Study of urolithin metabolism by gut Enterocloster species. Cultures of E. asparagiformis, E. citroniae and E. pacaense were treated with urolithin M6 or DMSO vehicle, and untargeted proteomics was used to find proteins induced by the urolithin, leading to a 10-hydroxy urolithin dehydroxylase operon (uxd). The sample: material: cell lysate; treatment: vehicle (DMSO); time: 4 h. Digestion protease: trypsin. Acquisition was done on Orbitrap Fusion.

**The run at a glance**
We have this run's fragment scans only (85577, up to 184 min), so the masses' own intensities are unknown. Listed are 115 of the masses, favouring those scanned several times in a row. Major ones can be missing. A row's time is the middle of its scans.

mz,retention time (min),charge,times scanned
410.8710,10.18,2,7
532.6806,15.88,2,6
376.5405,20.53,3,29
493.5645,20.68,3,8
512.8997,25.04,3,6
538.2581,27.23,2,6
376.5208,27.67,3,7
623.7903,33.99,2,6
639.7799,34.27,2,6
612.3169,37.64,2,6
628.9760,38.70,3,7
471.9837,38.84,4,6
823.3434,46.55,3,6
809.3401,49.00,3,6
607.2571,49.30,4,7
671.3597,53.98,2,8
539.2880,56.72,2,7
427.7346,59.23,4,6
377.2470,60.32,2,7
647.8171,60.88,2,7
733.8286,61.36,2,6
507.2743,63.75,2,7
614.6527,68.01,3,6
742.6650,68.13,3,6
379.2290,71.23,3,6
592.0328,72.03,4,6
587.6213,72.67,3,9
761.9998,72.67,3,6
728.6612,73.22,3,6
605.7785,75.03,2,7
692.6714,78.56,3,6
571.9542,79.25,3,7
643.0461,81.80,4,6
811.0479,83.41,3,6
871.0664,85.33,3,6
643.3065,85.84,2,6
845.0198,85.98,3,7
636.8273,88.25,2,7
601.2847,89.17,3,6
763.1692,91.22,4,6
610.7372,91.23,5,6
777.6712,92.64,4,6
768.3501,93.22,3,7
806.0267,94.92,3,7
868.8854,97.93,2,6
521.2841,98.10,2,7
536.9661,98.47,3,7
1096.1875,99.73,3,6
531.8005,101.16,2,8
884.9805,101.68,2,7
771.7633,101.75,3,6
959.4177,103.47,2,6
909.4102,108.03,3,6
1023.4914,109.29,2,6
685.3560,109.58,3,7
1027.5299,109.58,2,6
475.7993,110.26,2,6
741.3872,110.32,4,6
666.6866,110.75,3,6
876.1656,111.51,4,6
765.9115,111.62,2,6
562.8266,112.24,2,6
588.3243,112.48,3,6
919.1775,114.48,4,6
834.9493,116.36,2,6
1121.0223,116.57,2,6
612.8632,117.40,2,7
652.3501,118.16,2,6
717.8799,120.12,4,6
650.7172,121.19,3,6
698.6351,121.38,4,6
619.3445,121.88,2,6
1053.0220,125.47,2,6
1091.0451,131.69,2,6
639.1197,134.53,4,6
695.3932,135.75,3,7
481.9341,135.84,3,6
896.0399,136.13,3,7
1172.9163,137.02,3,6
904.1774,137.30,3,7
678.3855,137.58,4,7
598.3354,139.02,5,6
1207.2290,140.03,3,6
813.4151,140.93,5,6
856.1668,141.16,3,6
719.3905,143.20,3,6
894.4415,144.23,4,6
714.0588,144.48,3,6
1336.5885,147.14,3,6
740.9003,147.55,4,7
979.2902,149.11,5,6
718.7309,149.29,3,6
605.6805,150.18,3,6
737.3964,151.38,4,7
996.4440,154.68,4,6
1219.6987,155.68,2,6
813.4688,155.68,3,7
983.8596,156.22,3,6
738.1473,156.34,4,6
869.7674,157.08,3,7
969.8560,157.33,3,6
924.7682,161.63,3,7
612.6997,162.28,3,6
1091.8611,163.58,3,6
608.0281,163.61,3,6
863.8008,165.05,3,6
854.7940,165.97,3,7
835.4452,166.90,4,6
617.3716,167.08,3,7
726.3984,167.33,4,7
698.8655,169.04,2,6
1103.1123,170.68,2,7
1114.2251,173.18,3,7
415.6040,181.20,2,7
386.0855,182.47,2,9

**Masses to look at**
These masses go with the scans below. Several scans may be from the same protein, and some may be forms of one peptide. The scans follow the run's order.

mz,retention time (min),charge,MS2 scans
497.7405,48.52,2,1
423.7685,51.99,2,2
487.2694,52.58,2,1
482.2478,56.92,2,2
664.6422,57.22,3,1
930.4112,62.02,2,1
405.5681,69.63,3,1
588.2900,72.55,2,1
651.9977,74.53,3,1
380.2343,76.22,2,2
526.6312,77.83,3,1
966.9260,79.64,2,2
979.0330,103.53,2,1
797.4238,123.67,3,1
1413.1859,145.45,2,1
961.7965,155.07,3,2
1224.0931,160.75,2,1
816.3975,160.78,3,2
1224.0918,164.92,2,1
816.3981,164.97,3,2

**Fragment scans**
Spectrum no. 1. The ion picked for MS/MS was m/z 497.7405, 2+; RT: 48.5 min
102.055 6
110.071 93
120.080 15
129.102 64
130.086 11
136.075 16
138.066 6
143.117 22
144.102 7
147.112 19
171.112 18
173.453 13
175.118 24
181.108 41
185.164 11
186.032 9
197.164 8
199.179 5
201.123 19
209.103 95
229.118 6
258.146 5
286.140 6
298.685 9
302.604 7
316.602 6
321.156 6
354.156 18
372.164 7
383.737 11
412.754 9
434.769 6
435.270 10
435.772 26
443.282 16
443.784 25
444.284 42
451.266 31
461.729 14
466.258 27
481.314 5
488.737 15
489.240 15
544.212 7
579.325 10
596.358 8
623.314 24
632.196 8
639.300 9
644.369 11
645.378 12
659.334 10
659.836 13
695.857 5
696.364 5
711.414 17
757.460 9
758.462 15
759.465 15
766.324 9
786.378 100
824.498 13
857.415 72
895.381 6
Match: HAYGDLYR (0.99)
Source protein: Isocitrate dehydrogenase [NADP] (CLOSTASPAR_03398, C0D2A9, [Clostridium] asparagiforme)
Annotated peaks: [(786.38, "y6"), (209.10, "b2"), (110.07, "immonium H"), (857.42, "y7"), (181.11, "a2"), (451.27, "y3"), (623.31, "y5"), (175.12, "y1"), (201.12, "int. DL-28"), (354.16, "b3-18"), (136.08, "immonium Y"), (489.24, "parent-18^2+ M+1"), (488.74, "parent-18^2+"), (372.16, "b3"), (544.21, "b5"), (286.14, "int. GDL"), (321.16, "y2-17"), (229.12, "int. DL")]

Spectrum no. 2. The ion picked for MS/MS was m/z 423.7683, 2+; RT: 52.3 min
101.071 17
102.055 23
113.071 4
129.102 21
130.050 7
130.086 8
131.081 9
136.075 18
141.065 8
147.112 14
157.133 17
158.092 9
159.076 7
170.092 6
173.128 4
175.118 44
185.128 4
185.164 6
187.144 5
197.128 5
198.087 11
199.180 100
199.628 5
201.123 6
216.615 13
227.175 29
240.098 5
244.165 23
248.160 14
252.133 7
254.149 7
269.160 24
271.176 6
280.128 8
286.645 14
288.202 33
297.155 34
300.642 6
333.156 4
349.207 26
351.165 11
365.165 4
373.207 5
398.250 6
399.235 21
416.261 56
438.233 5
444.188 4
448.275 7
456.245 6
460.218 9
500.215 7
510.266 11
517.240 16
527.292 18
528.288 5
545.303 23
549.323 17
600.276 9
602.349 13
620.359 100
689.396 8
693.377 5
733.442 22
Match: LLATVTTK (0.99)
Source protein: Cell wall-binding protein (GPL26_07625, A0AA41K5A3, Enterocloster citroniae)
Annotated peaks: [(199.18, "a2"), (620.36, "y6"), (227.18, "b2"), (349.21, "y3"), (733.44, "y7"), (129.10, "y1-18"), (549.32, "y5"), (147.11, "y1"), (248.16, "y2"), (602.35, "y6-18"), (130.09, "y1-17"), (448.28, "y4"), (373.21, "int. ATVT")]

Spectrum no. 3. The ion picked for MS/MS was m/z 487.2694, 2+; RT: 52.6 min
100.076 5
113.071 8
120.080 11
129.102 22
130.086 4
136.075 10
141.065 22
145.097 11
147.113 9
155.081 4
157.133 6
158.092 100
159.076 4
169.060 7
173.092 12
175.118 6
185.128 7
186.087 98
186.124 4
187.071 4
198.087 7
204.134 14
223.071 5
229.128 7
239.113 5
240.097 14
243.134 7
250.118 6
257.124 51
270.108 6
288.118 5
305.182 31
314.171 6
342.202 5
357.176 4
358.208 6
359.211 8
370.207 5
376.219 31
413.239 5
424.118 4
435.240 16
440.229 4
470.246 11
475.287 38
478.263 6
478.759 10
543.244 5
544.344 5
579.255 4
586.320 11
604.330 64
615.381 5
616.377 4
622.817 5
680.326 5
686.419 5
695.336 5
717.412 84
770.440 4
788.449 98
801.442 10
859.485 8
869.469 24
Match: NAALEVATGK (0.99)
Source protein: Glycosyltransferase, group 2 family protein (CLOSTASPAR_01046, C0CVP3, [Clostridium] asparagiforme)
Annotated peaks: [(158.09, "a2"), (788.45, "y8"), (186.09, "b2"), (717.41, "y7"), (604.33, "y6"), (257.12, "b3"), (475.29, "y5"), (305.18, "y3"), (376.22, "y4"), (129.10, "y1-18"), (141.07, "int. TG-18"), (240.10, "b3-17"), (204.13, "y2"), (173.09, "int. AT"), (586.32, "y6-18"), (145.10, "int. AT-28"), (478.76, "parent-17^2+"), (147.11, "y1"), (859.49, "y9"), (359.21, "y7^2+"), (169.06, "b2-17"), (243.13, "int. LE"), (229.13, "a3"), (185.13, "int. AL"), (478.26, "parent-18^2+"), (314.17, "int. ALE"), (157.13, "int. AL-28"), (358.21, "y4-18"), (413.24, "int. ALEV"), (239.11, "b3-18"), (370.21, "b4"), (342.20, "int. LEV"), (770.44, "y8-18"), (155.08, "int. AT-18"), (159.08, "int. TG"), (186.12, "y2-18"), (130.09, "y1-17")]

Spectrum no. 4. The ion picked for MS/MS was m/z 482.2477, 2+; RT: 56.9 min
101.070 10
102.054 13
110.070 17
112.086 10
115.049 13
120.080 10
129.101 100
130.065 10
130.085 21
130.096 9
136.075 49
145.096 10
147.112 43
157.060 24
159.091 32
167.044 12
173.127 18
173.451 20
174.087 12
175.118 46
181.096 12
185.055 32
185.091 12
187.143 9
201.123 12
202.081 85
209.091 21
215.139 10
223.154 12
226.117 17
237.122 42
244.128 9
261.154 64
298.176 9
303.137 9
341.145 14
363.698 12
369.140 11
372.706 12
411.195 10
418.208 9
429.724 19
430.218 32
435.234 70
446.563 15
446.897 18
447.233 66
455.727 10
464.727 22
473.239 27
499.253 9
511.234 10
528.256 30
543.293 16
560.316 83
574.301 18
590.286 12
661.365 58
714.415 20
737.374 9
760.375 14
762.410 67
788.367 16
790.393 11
Match: SNTTLWNK (0.99)
Source protein: Glycosyltransferase, group 2 family protein (CLOSTASPAR_01046, C0CVP3, [Clostridium] asparagiforme)
Annotated peaks: [(129.10, "y1-18"), (202.08, "b2"), (560.32, "y4"), (762.41, "y6"), (447.23, "y3"), (261.15, "y2"), (661.37, "y5"), (147.11, "y1"), (430.22, "y7-17^2+"), (159.09, "immonium W"), (185.06, "b2-17"), (473.24, "parent-18^2+"), (130.09, "y1-17"), (429.72, "y7-18^2+"), (543.29, "y4-17"), (372.71, "y6-18^2+"), (174.09, "a2"), (215.14, "int. TL"), (244.13, "y2-17"), (499.25, "b5-18"), (187.14, "int. TL-28")]

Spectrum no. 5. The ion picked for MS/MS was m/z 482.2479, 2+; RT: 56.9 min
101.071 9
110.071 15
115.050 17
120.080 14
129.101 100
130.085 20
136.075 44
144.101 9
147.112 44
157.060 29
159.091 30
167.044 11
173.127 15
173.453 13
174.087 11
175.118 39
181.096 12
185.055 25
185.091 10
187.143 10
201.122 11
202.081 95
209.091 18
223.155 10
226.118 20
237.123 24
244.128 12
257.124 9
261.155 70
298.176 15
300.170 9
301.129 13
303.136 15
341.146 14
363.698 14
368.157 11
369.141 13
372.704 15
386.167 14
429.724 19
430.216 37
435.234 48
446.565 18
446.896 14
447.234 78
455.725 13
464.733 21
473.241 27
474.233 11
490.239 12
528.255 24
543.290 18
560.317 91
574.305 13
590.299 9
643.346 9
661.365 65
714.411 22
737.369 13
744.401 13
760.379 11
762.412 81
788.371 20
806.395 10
The same precursor as scan 4 and at about the same time. The peaks in common include scan 4's b2, y1, y2, y3, y4, y5 and y6.
Match: SNTTLWNK (0.99)
Source protein: Glycosyltransferase, group 2 family protein (CLOSTASPAR_01046, C0CVP3, [Clostridium] asparagiforme)
Annotated peaks: [(129.10, "y1-18"), (202.08, "b2"), (560.32, "y4"), (762.41, "y6"), (447.23, "y3"), (261.16, "y2"), (661.37, "y5"), (147.11, "y1"), (159.09, "immonium W"), (473.24, "parent-18^2+"), (185.06, "b2-17"), (130.09, "y1-17"), (429.72, "y7-18^2+"), (543.29, "y4-17"), (372.70, "y6-18^2+"), (386.17, "b4-18"), (301.13, "int. WN"), (744.40, "y6-18"), (244.13, "y2-17"), (174.09, "a2"), (300.17, "int. LW")]

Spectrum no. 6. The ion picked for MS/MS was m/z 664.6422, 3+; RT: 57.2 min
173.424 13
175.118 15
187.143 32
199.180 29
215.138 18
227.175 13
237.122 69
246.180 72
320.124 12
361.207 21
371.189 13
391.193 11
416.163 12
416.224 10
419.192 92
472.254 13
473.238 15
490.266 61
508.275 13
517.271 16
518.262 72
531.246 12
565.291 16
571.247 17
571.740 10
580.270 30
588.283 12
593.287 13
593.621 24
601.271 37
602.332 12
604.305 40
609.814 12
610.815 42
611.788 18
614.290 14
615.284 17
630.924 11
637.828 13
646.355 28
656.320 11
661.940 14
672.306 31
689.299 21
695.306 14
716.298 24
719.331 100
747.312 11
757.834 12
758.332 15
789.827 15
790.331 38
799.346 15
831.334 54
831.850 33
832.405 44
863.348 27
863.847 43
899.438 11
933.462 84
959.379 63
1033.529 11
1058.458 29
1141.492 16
Match: NRDNTDDQVTIDSAEAAR as its M+1 isotope (0.99)
Source protein: Isocitrate dehydrogenase [NADP] (CLOSTASPAR_03398, C0D2A9, [Clostridium] asparagiforme)
Annotated peaks: [(719.33, "y7"), (933.46, "y9"), (959.38, "b8"), (831.33, "b7"), (832.41, "y8"), (604.31, "y6"), (601.27, "b5"), (1058.46, "b9"), (716.30, "b6"), (571.25, "b10-18^2+"), (517.27, "y5"), (1141.49, "b10-18"), (175.12, "y1"), (416.16, "b7^2+"), (571.74, "b10-17^2+")]

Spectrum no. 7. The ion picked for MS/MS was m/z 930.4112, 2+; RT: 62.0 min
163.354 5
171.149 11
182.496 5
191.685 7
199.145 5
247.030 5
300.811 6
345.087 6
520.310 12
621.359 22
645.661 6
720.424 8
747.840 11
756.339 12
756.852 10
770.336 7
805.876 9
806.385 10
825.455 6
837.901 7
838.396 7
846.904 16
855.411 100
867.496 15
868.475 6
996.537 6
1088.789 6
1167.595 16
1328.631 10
Match: no confident match

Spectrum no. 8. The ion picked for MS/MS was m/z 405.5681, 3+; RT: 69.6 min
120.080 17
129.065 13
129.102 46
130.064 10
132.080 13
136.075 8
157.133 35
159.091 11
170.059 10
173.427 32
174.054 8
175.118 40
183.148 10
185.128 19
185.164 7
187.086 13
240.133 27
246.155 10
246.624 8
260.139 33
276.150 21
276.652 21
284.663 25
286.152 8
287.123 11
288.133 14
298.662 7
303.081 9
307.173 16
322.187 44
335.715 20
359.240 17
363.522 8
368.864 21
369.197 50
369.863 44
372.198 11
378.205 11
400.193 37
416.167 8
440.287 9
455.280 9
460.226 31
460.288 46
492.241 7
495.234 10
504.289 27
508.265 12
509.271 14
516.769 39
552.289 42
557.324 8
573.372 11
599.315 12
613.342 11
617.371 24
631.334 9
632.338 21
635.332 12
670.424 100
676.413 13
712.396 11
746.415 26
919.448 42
Match: TWEKPITLAR (0.99)
Source protein: Isocitrate dehydrogenase [NADP] (CLOSTASPAR_03398, C0D2A9, [Clostridium] asparagiforme)
Annotated peaks: [(670.42, "y6"), (369.20, "b6-18^2+"), (460.29, "y4"), (175.12, "y1"), (260.14, "a2"), (335.72, "y6^2+"), (359.24, "y3"), (288.13, "b2"), (378.21, "b6^2+"), (573.37, "y5"), (159.09, "immonium W"), (246.16, "y2"), (455.28, "y8-18^2+"), (440.29, "int. KPIT"), (557.32, "y9^2+")]

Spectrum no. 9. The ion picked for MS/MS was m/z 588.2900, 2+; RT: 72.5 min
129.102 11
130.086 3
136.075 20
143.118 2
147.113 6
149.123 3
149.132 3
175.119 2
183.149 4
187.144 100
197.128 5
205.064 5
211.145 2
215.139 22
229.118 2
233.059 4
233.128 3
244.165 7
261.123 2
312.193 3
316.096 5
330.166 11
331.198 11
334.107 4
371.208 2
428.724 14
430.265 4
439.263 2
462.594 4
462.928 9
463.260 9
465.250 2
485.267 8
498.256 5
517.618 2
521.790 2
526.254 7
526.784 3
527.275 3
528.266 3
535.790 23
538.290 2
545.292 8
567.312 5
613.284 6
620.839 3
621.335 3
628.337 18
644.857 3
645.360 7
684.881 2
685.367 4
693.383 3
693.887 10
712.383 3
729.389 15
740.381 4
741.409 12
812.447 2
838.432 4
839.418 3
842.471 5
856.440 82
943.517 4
Match: C[+58.0055]ATITPNLER (0.85); or other (0.15)
Source protein: Isocitrate dehydrogenase [NADP] (CLOSTASPAR_03398, C0D2A9, [Clostridium] asparagiforme)
Annotated peaks: [(628.34, "y5"), (729.39, "y6"), (463.26, "y8-18^2+"), (205.06, "a2"), (842.47, "y7"), (316.10, "b3-18"), (233.06, "b2"), (334.11, "b3"), (943.52, "y8"), (175.12, "y1")]

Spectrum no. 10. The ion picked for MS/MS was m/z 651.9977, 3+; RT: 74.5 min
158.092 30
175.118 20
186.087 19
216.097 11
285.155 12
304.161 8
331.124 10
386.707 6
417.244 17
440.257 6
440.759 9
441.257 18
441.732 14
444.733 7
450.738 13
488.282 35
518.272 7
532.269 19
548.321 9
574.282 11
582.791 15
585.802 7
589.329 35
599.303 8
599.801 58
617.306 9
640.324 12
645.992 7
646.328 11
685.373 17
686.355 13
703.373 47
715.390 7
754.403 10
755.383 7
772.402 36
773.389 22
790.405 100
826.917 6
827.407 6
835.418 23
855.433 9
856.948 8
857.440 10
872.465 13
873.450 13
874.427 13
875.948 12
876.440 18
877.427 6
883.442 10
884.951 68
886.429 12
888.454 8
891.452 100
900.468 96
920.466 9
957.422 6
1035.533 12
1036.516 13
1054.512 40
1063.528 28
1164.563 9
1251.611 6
Match: NAVRPFSQYTSNTAIER (0.99)
Source protein: Glycosyltransferase, group 2 family protein (CLOSTASPAR_01046, C0CVP3, [Clostridium] asparagiforme)
Annotated peaks: [(891.45, "y8"), (790.41, "y7"), (900.47, "b8"), (884.95, "y15^2+"), (703.37, "y6"), (1054.51, "y9"), (772.40, "b7"), (589.33, "y5"), (488.28, "y4"), (158.09, "a2"), (1063.53, "b9"), (835.42, "y14^2+"), (175.12, "y1"), (186.09, "b2"), (532.27, "b9^2+"), (441.26, "b4"), (876.44, "y15-17^2+"), (417.24, "y3"), (685.37, "b6"), (582.79, "b10^2+"), (441.73, "b8-18^2+"), (874.43, "y8-17"), (450.74, "b8^2+"), (1035.53, "a9"), (875.95, "y15-18^2+"), (285.16, "b3"), (574.28, "b10-17^2+"), (216.10, "int. SQ"), (646.33, "parent-18^3+ M+1"), (883.44, "b8-17"), (754.40, "b7-18"), (920.47, "y16^2+"), (617.31, "b11-18^2+"), (304.16, "y2"), (645.99, "parent-18^3+"), (755.38, "b7-17"), (386.71, "b7^2+"), (1251.61, "b11")]

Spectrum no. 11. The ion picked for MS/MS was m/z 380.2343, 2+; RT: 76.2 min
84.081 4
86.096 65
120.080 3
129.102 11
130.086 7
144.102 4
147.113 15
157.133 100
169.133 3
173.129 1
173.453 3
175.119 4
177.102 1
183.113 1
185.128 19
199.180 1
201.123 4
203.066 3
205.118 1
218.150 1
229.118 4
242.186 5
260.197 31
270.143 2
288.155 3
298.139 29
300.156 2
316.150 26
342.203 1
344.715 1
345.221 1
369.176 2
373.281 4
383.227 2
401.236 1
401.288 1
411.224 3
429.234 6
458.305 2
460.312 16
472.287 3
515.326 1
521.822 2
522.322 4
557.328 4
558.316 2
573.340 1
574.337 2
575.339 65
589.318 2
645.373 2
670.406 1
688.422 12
Match: ALDSILK (0.98)
Source protein: Glycosyltransferase, group 2 family protein (CLOSTASPAR_01046, C0CVP3, [Clostridium] asparagiforme)
Annotated peaks: [(157.13, "a2"), (575.34, "y5"), (86.10, "immonium L/I"), (260.20, "y2"), (298.14, "int. LDS-18"), (316.15, "int. LDS"), (185.13, "b2"), (460.31, "y4"), (147.11, "y1"), (688.42, "y6"), (129.10, "y1-18"), (130.09, "y1-17"), (429.23, "int. LDSI"), (242.19, "y2-18"), (373.28, "y3"), (201.12, "int. SI"), (557.33, "y5-18"), (84.08, "immonium K-17"), (229.12, "int. LD"), (203.07, "int. DS"), (558.32, "y5-17"), (300.16, "b3"), (369.18, "b4-18"), (344.72, "y6^2+"), (173.13, "int. SI-28"), (183.11, "int. SI-18"), (670.41, "y6-18")]

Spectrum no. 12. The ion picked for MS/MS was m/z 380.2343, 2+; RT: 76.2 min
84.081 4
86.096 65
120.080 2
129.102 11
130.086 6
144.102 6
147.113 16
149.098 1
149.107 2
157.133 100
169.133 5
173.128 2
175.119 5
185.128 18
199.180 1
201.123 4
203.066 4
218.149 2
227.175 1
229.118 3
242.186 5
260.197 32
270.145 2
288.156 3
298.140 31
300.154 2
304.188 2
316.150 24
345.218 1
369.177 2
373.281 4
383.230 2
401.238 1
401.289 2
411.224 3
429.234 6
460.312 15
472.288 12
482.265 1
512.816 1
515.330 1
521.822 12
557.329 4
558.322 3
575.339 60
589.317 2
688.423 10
The same precursor as scan 11 and at about the same time. Recurring here: scan 11's b2, b3, y1, y2, y3, y4, y5 and y6.
Match: ALDSILK (0.98)
Source protein: Glycosyltransferase, group 2 family protein (CLOSTASPAR_01046, C0CVP3, [Clostridium] asparagiforme)
Annotated peaks: [(157.13, "a2"), (86.10, "immonium L/I"), (575.34, "y5"), (260.20, "y2"), (298.14, "int. LDS-18"), (316.15, "int. LDS"), (185.13, "b2"), (147.11, "y1"), (460.31, "y4"), (129.10, "y1-18"), (688.42, "y6"), (429.23, "int. LDSI"), (130.09, "y1-17"), (242.19, "y2-18"), (201.12, "int. SI"), (557.33, "y5-18"), (84.08, "immonium K-17"), (203.07, "int. DS"), (373.28, "y3"), (229.12, "int. LD"), (369.18, "b4-18"), (300.15, "b3"), (173.13, "int. SI-28"), (227.18, "int. IL"), (199.18, "int. IL-28"), (482.27, "b5-18")]

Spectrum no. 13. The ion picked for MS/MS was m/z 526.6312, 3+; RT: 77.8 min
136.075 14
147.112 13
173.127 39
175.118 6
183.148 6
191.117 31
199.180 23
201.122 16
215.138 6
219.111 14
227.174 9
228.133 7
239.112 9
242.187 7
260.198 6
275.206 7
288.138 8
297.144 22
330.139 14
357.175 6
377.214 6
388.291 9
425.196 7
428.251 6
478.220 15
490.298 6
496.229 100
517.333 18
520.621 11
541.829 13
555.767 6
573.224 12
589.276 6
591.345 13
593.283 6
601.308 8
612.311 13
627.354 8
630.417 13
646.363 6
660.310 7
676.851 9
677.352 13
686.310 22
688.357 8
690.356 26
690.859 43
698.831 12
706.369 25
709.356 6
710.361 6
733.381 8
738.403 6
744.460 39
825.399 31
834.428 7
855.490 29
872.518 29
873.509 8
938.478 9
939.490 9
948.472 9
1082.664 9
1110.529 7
Match: HTWAPIQNIELKK (0.99)
Source protein: Glycosyltransferase, group 2 family protein (CLOSTASPAR_01046, C0CVP3, [Clostridium] asparagiforme)
Annotated peaks: [(496.23, "b4"), (744.46, "y6"), (872.52, "y7"), (855.49, "y7-17"), (706.37, "b6"), (297.14, "b5^2+"), (517.33, "y4"), (478.22, "b4-18"), (630.42, "y5"), (147.11, "y1"), (541.83, "y9^2+"), (520.62, "parent-18^3+"), (1082.66, "y9"), (388.29, "y3"), (239.11, "b2"), (948.47, "b8"), (288.14, "b5-18^2+"), (688.36, "b6-18"), (834.43, "b7"), (275.21, "y2"), (425.20, "b3"), (228.13, "int. NI"), (242.19, "int. LK"), (357.18, "int. NIE"), (593.28, "b5"), (428.25, "y7-17^2+")]

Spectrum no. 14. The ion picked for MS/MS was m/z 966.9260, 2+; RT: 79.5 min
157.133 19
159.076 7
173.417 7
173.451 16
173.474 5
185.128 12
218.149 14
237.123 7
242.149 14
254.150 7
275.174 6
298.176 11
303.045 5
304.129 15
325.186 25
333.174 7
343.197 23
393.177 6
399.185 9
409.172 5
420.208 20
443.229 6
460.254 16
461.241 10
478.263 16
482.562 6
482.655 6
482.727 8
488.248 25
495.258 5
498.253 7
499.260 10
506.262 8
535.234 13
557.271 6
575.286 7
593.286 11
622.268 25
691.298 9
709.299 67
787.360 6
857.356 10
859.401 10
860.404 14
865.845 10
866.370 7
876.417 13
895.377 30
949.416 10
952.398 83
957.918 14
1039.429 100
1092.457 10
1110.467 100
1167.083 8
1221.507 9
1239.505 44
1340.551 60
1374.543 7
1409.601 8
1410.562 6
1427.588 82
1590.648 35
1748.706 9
Match: ALGTYSTEASGWSSDSDAK (0.99)
Source protein: Cell wall-binding protein (GPL26_07625, A0AA41K5A3, Enterocloster citroniae)
Annotated peaks: [(1110.47, "y11"), (1039.43, "y10"), (952.40, "y9"), (1427.59, "y14"), (709.30, "y7"), (1340.55, "y13"), (1239.51, "y12"), (1590.65, "y15"), (895.38, "y8"), (622.27, "y6"), (325.19, "b4-18"), (488.25, "b5-18"), (343.20, "b4"), (420.21, "y4"), (157.13, "a2"), (478.26, "a5"), (242.15, "b3"), (218.15, "y2"), (957.92, "parent-18^2+"), (535.23, "y5"), (185.13, "b2"), (593.29, "b6"), (1092.46, "y11-18"), (1748.71, "y17"), (1221.51, "y12-18"), (506.26, "b5"), (333.17, "y3"), (575.29, "b6-18"), (159.08, "int. GT"), (1410.56, "y14-17"), (409.17, "int. GTYS")]

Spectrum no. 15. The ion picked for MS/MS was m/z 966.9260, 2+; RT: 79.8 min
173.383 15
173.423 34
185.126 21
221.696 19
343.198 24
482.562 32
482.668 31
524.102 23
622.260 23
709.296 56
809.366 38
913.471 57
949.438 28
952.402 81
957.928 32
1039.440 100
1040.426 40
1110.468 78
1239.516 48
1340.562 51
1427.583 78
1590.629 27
Same precursor as scan 14 and at about the same time. The peaks in common include that scan's y7, y9, y10, y11, y12, y13, y14 and y15.
Match: ALGTYSTEASGWSSDSDAK (0.99)
Source protein: Cell wall-binding protein (GPL26_07625, A0AA41K5A3, Enterocloster citroniae)
Annotated peaks: [(1039.44, "y10"), (952.40, "y9"), (1427.58, "y14"), (1110.47, "y11"), (709.30, "y7"), (1340.56, "y13"), (1239.52, "y12"), (957.93, "parent-18^2+"), (1590.63, "y15"), (343.20, "b4"), (622.26, "y6"), (185.13, "b2")]

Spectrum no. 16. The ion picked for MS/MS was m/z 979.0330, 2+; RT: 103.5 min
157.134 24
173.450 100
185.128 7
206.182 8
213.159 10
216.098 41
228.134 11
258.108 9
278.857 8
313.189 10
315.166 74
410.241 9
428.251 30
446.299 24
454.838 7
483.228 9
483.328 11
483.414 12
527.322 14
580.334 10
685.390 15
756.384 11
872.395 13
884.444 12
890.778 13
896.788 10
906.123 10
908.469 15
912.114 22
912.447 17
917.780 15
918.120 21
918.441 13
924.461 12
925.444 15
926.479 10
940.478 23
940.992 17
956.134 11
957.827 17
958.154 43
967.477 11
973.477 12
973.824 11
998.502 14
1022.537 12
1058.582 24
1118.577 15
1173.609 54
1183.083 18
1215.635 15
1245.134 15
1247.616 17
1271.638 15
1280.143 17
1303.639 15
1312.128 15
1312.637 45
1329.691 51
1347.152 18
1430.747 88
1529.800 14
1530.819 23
Match: SQVLVTGVDGNEQAISLVK (0.99)
Source protein: Substrate-binding domain-containing protein (GPL26_00690, A0AA41K4B4, Enterocloster citroniae)
Annotated peaks: [(1430.75, "y14"), (315.17, "b3"), (1173.61, "y11"), (1329.69, "y13"), (216.10, "b2"), (428.25, "b4"), (446.30, "y4"), (1058.58, "y10"), (685.39, "b7"), (527.32, "b5"), (1529.80, "y15"), (313.19, "int. QAI"), (410.24, "b4-18")]

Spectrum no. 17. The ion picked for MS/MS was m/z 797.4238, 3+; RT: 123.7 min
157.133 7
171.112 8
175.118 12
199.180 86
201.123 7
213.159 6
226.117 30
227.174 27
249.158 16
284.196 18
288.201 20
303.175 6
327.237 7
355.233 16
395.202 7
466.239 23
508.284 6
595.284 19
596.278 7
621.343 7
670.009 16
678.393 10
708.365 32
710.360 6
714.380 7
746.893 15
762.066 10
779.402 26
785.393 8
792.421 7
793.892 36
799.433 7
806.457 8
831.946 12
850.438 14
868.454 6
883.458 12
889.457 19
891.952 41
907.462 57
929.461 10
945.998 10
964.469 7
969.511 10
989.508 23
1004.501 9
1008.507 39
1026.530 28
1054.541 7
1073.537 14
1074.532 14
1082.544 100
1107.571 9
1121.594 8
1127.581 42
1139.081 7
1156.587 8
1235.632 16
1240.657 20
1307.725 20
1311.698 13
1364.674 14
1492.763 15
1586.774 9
Match: LIGESIDAVKENLTGAALEYAGR (0.99)
Source protein: Bifunctional NAD(P)H-hydrate repair enzyme (nnrD, A0ABV2G7G4, Enterocloster citroniae)
Annotated peaks: [(1082.54, "y21^2+"), (199.18, "a2"), (907.46, "y9"), (1008.51, "y10"), (708.37, "y6"), (227.17, "b2"), (779.40, "y7"), (989.51, "y19^2+"), (466.24, "y4"), (889.46, "y17^2+"), (595.28, "y5"), (284.20, "b3"), (1235.63, "y12"), (1492.76, "y14"), (746.89, "y14^2+"), (1073.54, "y21-18^2+"), (1364.67, "y13"), (850.44, "y8"), (831.95, "y16^2+"), (175.12, "y1"), (946.00, "y18^2+"), (1121.59, "y11"), (171.11, "int. IG"), (201.12, "int. SI"), (1139.08, "y22^2+"), (303.18, "y3"), (710.36, "b7-18")]

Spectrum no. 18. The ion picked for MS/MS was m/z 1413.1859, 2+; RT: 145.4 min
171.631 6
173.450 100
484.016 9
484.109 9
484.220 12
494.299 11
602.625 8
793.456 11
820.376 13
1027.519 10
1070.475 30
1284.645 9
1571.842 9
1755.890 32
Match: SYKDAYNEVPVQFAADAYDAIYAIK (0.30); or SYKDAYNEVPVQFAADAYDAIYALK (0.30); or other (0.40)
The I/L forms fit the peaks equally well.
Source protein: ABC transporter substrate-binding protein (ABID13_001544, A0A3E2VFW0, Enterocloster citroniae), if the peptide is right
Annotated peaks (first sequence): [(1755.89, "y16"), (1070.48, "b9"), (793.46, "y7"), (494.30, "y4"), (1284.65, "y12")]

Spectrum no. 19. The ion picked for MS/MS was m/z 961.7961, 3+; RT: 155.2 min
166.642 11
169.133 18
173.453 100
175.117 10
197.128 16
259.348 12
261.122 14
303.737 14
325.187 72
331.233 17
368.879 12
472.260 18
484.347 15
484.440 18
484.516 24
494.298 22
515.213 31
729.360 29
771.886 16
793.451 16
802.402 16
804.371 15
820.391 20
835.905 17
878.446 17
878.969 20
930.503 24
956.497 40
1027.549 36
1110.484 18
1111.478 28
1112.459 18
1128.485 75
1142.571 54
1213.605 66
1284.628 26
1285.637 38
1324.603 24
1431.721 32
Match: SYK[Carboxymethyl]DAYNEVPVQFAADAYDAIYAIK (0.35); or SYK[Carboxymethyl]DAYNEVPVQFAADAYDAIYALK (0.35); or other (0.30)
The I/L forms fit the peaks equally well.
Source protein: ABC transporter substrate-binding protein (ABID13_001544, A0A3E2VFW0, Enterocloster citroniae), if the peptide is right
Annotated peaks (first sequence): [(1128.49, "b9"), (325.19, "int. PVQ"), (1213.61, "y11"), (1142.57, "y10"), (956.50, "y8"), (1285.64, "y12 M+1"), (1027.55, "y9"), (1431.72, "y13"), (515.21, "b8^2+"), (1111.48, "b9-17"), (1284.63, "y12"), (1324.60, "b11"), (494.30, "y4"), (1110.48, "b9-18"), (169.13, "int. VP-28"), (835.91, "b14^2+"), (331.23, "y3"), (878.45, "y16^2+"), (771.89, "y14-17^2+"), (793.45, "y7"), (197.13, "int. VP")]

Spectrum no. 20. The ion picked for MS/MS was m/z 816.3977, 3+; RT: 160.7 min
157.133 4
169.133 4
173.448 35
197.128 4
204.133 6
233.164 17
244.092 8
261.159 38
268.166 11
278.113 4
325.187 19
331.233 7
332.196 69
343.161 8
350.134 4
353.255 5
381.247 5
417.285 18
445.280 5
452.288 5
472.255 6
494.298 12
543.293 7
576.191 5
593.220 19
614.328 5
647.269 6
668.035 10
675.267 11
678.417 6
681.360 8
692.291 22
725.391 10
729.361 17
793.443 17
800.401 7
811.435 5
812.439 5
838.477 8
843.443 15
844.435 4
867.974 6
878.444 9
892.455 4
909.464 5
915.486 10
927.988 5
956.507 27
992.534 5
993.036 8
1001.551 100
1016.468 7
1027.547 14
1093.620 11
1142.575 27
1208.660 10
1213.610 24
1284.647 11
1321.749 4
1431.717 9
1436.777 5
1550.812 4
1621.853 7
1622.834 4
Match: DAYNEVPVQFAADAYDAIYAIK (0.50); or DAYNEVPVQFAADAYDAIYALK (0.50)
The I/L forms fit the peaks equally well.
Source protein: ABC transporter substrate-binding protein (ABID13_001544, A0A3E2VFW0, Enterocloster citroniae)
Annotated peaks (first sequence): [(956.51, "y8"), (1142.58, "y10"), (1213.61, "y11"), (692.29, "b6"), (325.19, "int. PVQ"), (593.22, "b5"), (793.44, "y7"), (1027.55, "y9"), (494.30, "y4"), (675.27, "b6-17"), (1284.65, "y12"), (1431.72, "y13"), (878.44, "y16^2+"), (343.16, "int. NEV"), (543.29, "int. PVQFA"), (331.23, "y3"), (1016.47, "b9"), (472.26, "int. PVQF"), (678.42, "y6"), (927.99, "y17^2+"), (576.19, "b5-17"), (614.33, "int. PVQFAA"), (350.13, "b3")]
Looks chimeric with: IFAIPGLIANDIDAALIHEAAIGK, 3+, precursor 816.13. Ions: y2 204.13, b2 261.16, b3 332.20, b4 445.28, y7 725.39, y8 838.48, y12 1208.66, y13 1321.75, y14 1436.78, y15 1550.81, y16 1621.85

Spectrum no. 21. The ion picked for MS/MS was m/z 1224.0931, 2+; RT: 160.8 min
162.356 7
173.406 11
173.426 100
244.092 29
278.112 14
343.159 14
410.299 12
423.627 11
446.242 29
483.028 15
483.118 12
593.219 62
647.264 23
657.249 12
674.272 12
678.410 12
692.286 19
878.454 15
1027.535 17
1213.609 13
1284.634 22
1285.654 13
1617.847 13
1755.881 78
Match: DAYNEVPVQFAADAYDAIYAIK (0.45); or DAYNEVPVQFAADAYDAIYALK (0.45)
The I/L forms fit the peaks equally well.
Source protein: ABC transporter substrate-binding protein (ABID13_001544, A0A3E2VFW0, Enterocloster citroniae)
Annotated peaks (first sequence): [(1755.88, "y16"), (593.22, "b5"), (244.09, "int. NE"), (1284.63, "y12"), (692.29, "b6"), (1027.54, "y9"), (878.45, "y16^2+"), (343.16, "int. NEV"), (278.11, "int. YN"), (1213.61, "y11"), (674.27, "b6-18"), (678.41, "y6")]

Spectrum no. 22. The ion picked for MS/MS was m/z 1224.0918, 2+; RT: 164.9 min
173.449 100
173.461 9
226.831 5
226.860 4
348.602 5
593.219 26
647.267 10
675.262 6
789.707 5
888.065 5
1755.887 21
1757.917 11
Match: DAYNEVPVQFAADAYDAIYAIK (0.30); or DAYNEVPVQFAADAYDAIYALK (0.30); or other (0.40)
The I/L forms fit the peaks equally well.
Source protein: ABC transporter substrate-binding protein (ABID13_001544, A0A3E2VFW0, Enterocloster citroniae), if the peptide is right
Annotated peaks (first sequence): [(593.22, "b5"), (1755.89, "y16"), (675.26, "b6-17")]

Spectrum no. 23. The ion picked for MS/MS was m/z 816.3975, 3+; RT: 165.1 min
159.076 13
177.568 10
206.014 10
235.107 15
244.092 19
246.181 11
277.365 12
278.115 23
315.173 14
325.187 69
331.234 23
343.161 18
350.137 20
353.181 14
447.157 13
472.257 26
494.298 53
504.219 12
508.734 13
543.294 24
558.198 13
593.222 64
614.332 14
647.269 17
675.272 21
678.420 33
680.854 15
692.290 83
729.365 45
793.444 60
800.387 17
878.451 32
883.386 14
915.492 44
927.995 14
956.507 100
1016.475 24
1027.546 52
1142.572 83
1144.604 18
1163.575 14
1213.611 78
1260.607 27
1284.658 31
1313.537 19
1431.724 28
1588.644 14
Match: DAYNEVPVQFAADAYDAIYAIK (0.50); or DAYNEVPVQFAADAYDAIYALK (0.50)
The I/L forms fit the peaks equally well.
Source protein: ABC transporter substrate-binding protein (ABID13_001544, A0A3E2VFW0, Enterocloster citroniae)
Annotated peaks (first sequence): [(956.51, "y8"), (692.29, "b6"), (1142.57, "y10"), (1213.61, "y11"), (325.19, "int. PVQ"), (593.22, "b5"), (793.44, "y7"), (494.30, "y4"), (1027.55, "y9"), (678.42, "y6"), (878.45, "y16^2+"), (1284.66, "y12"), (1431.72, "y13"), (472.26, "int. PVQF"), (543.29, "int. PVQFA"), (1016.48, "b9"), (278.12, "int. YN"), (331.23, "y3"), (675.27, "b6-17"), (350.14, "b3"), (244.09, "int. NE"), (343.16, "int. NEV"), (235.11, "int. AY"), (928.00, "y17^2+"), (614.33, "int. PVQFAA"), (159.08, "a2"), (447.16, "b4-17")]

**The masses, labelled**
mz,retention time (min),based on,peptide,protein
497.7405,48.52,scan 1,HAYGDLYR,Isocitrate dehydrogenase [NADP] (C0D2A9)
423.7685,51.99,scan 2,LLATVTTK,Cell wall-binding protein (A0AA41K5A3)
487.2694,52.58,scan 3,NAALEVATGK,"Glycosyltransferase, group 2 family protein (C0CVP3)"
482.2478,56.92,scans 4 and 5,SNTTLWNK,"Glycosyltransferase, group 2 family protein (C0CVP3)"
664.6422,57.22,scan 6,NRDNTDDQVTIDSAEAAR as its M+1 isotope,Isocitrate dehydrogenase [NADP] (C0D2A9)
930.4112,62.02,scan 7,unassigned,-
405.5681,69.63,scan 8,TWEKPITLAR,Isocitrate dehydrogenase [NADP] (C0D2A9)
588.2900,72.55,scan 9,C[+58.0055]ATITPNLER,Isocitrate dehydrogenase [NADP] (C0D2A9)
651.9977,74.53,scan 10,NAVRPFSQYTSNTAIER,"Glycosyltransferase, group 2 family protein (C0CVP3)"
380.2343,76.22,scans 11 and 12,ALDSILK,"Glycosyltransferase, group 2 family protein (C0CVP3)"
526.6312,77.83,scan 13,HTWAPIQNIELKK,"Glycosyltransferase, group 2 family protein (C0CVP3)"
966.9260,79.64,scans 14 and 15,ALGTYSTEASGWSSDSDAK,Cell wall-binding protein (A0AA41K5A3)
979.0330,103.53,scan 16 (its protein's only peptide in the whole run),SQVLVTGVDGNEQAISLVK,Substrate-binding domain-containing protein (A0AA41K4B4) (rests on one peptide)
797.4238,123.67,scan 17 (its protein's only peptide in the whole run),LIGESIDAVKENLTGAALEYAGR,nnrD (rests on one peptide)
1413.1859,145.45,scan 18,SYKDAYNEVPVQFAADAYDAIYAIK (only a guess),"ABC transporter substrate-binding protein (A0A3E2VFW0), if the peptide is right"
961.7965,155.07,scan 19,SYK[Carboxymethyl]DAYNEVPVQFAADAYDAIYAIK (only a guess),"ABC transporter substrate-binding protein (A0A3E2VFW0), if the peptide is right"
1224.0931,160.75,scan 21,DAYNEVPVQFAADAYDAIYAIK (I or L uncertain),ABC transporter substrate-binding protein (A0A3E2VFW0)
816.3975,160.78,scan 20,DAYNEVPVQFAADAYDAIYAIK (I or L uncertain),ABC transporter substrate-binding protein (A0A3E2VFW0)
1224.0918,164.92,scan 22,DAYNEVPVQFAADAYDAIYAIK (only a guess),"ABC transporter substrate-binding protein (A0A3E2VFW0), if the peptide is right"
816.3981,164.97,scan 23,DAYNEVPVQFAADAYDAIYAIK (I or L uncertain),ABC transporter substrate-binding protein (A0A3E2VFW0)

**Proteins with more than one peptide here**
- Scans 1, 6, 8 and 9: 4 peptides of Isocitrate dehydrogenase [NADP] (CLOSTASPAR_03398, C0D2A9, [Clostridium] asparagiforme). These scans cover residues 48-65, 73-82 and 123-140 of its 405 residues.
- Scans 2, 14 and 15: 2 peptides of Cell wall-binding protein (GPL26_07625, A0AA41K5A3, Enterocloster citroniae). These scans cover residues 171-178 and 200-218 of its 311 residues.
- Scans 3, 4, 5, 10, 11, 12 and 13: 5 peptides of Glycosyltransferase, group 2 family protein (CLOSTASPAR_01046, C0CVP3, [Clostridium] asparagiforme). These scans cover residues 22-28, 77-86, 130-146, 151-158 and 411-423 of its 525 residues.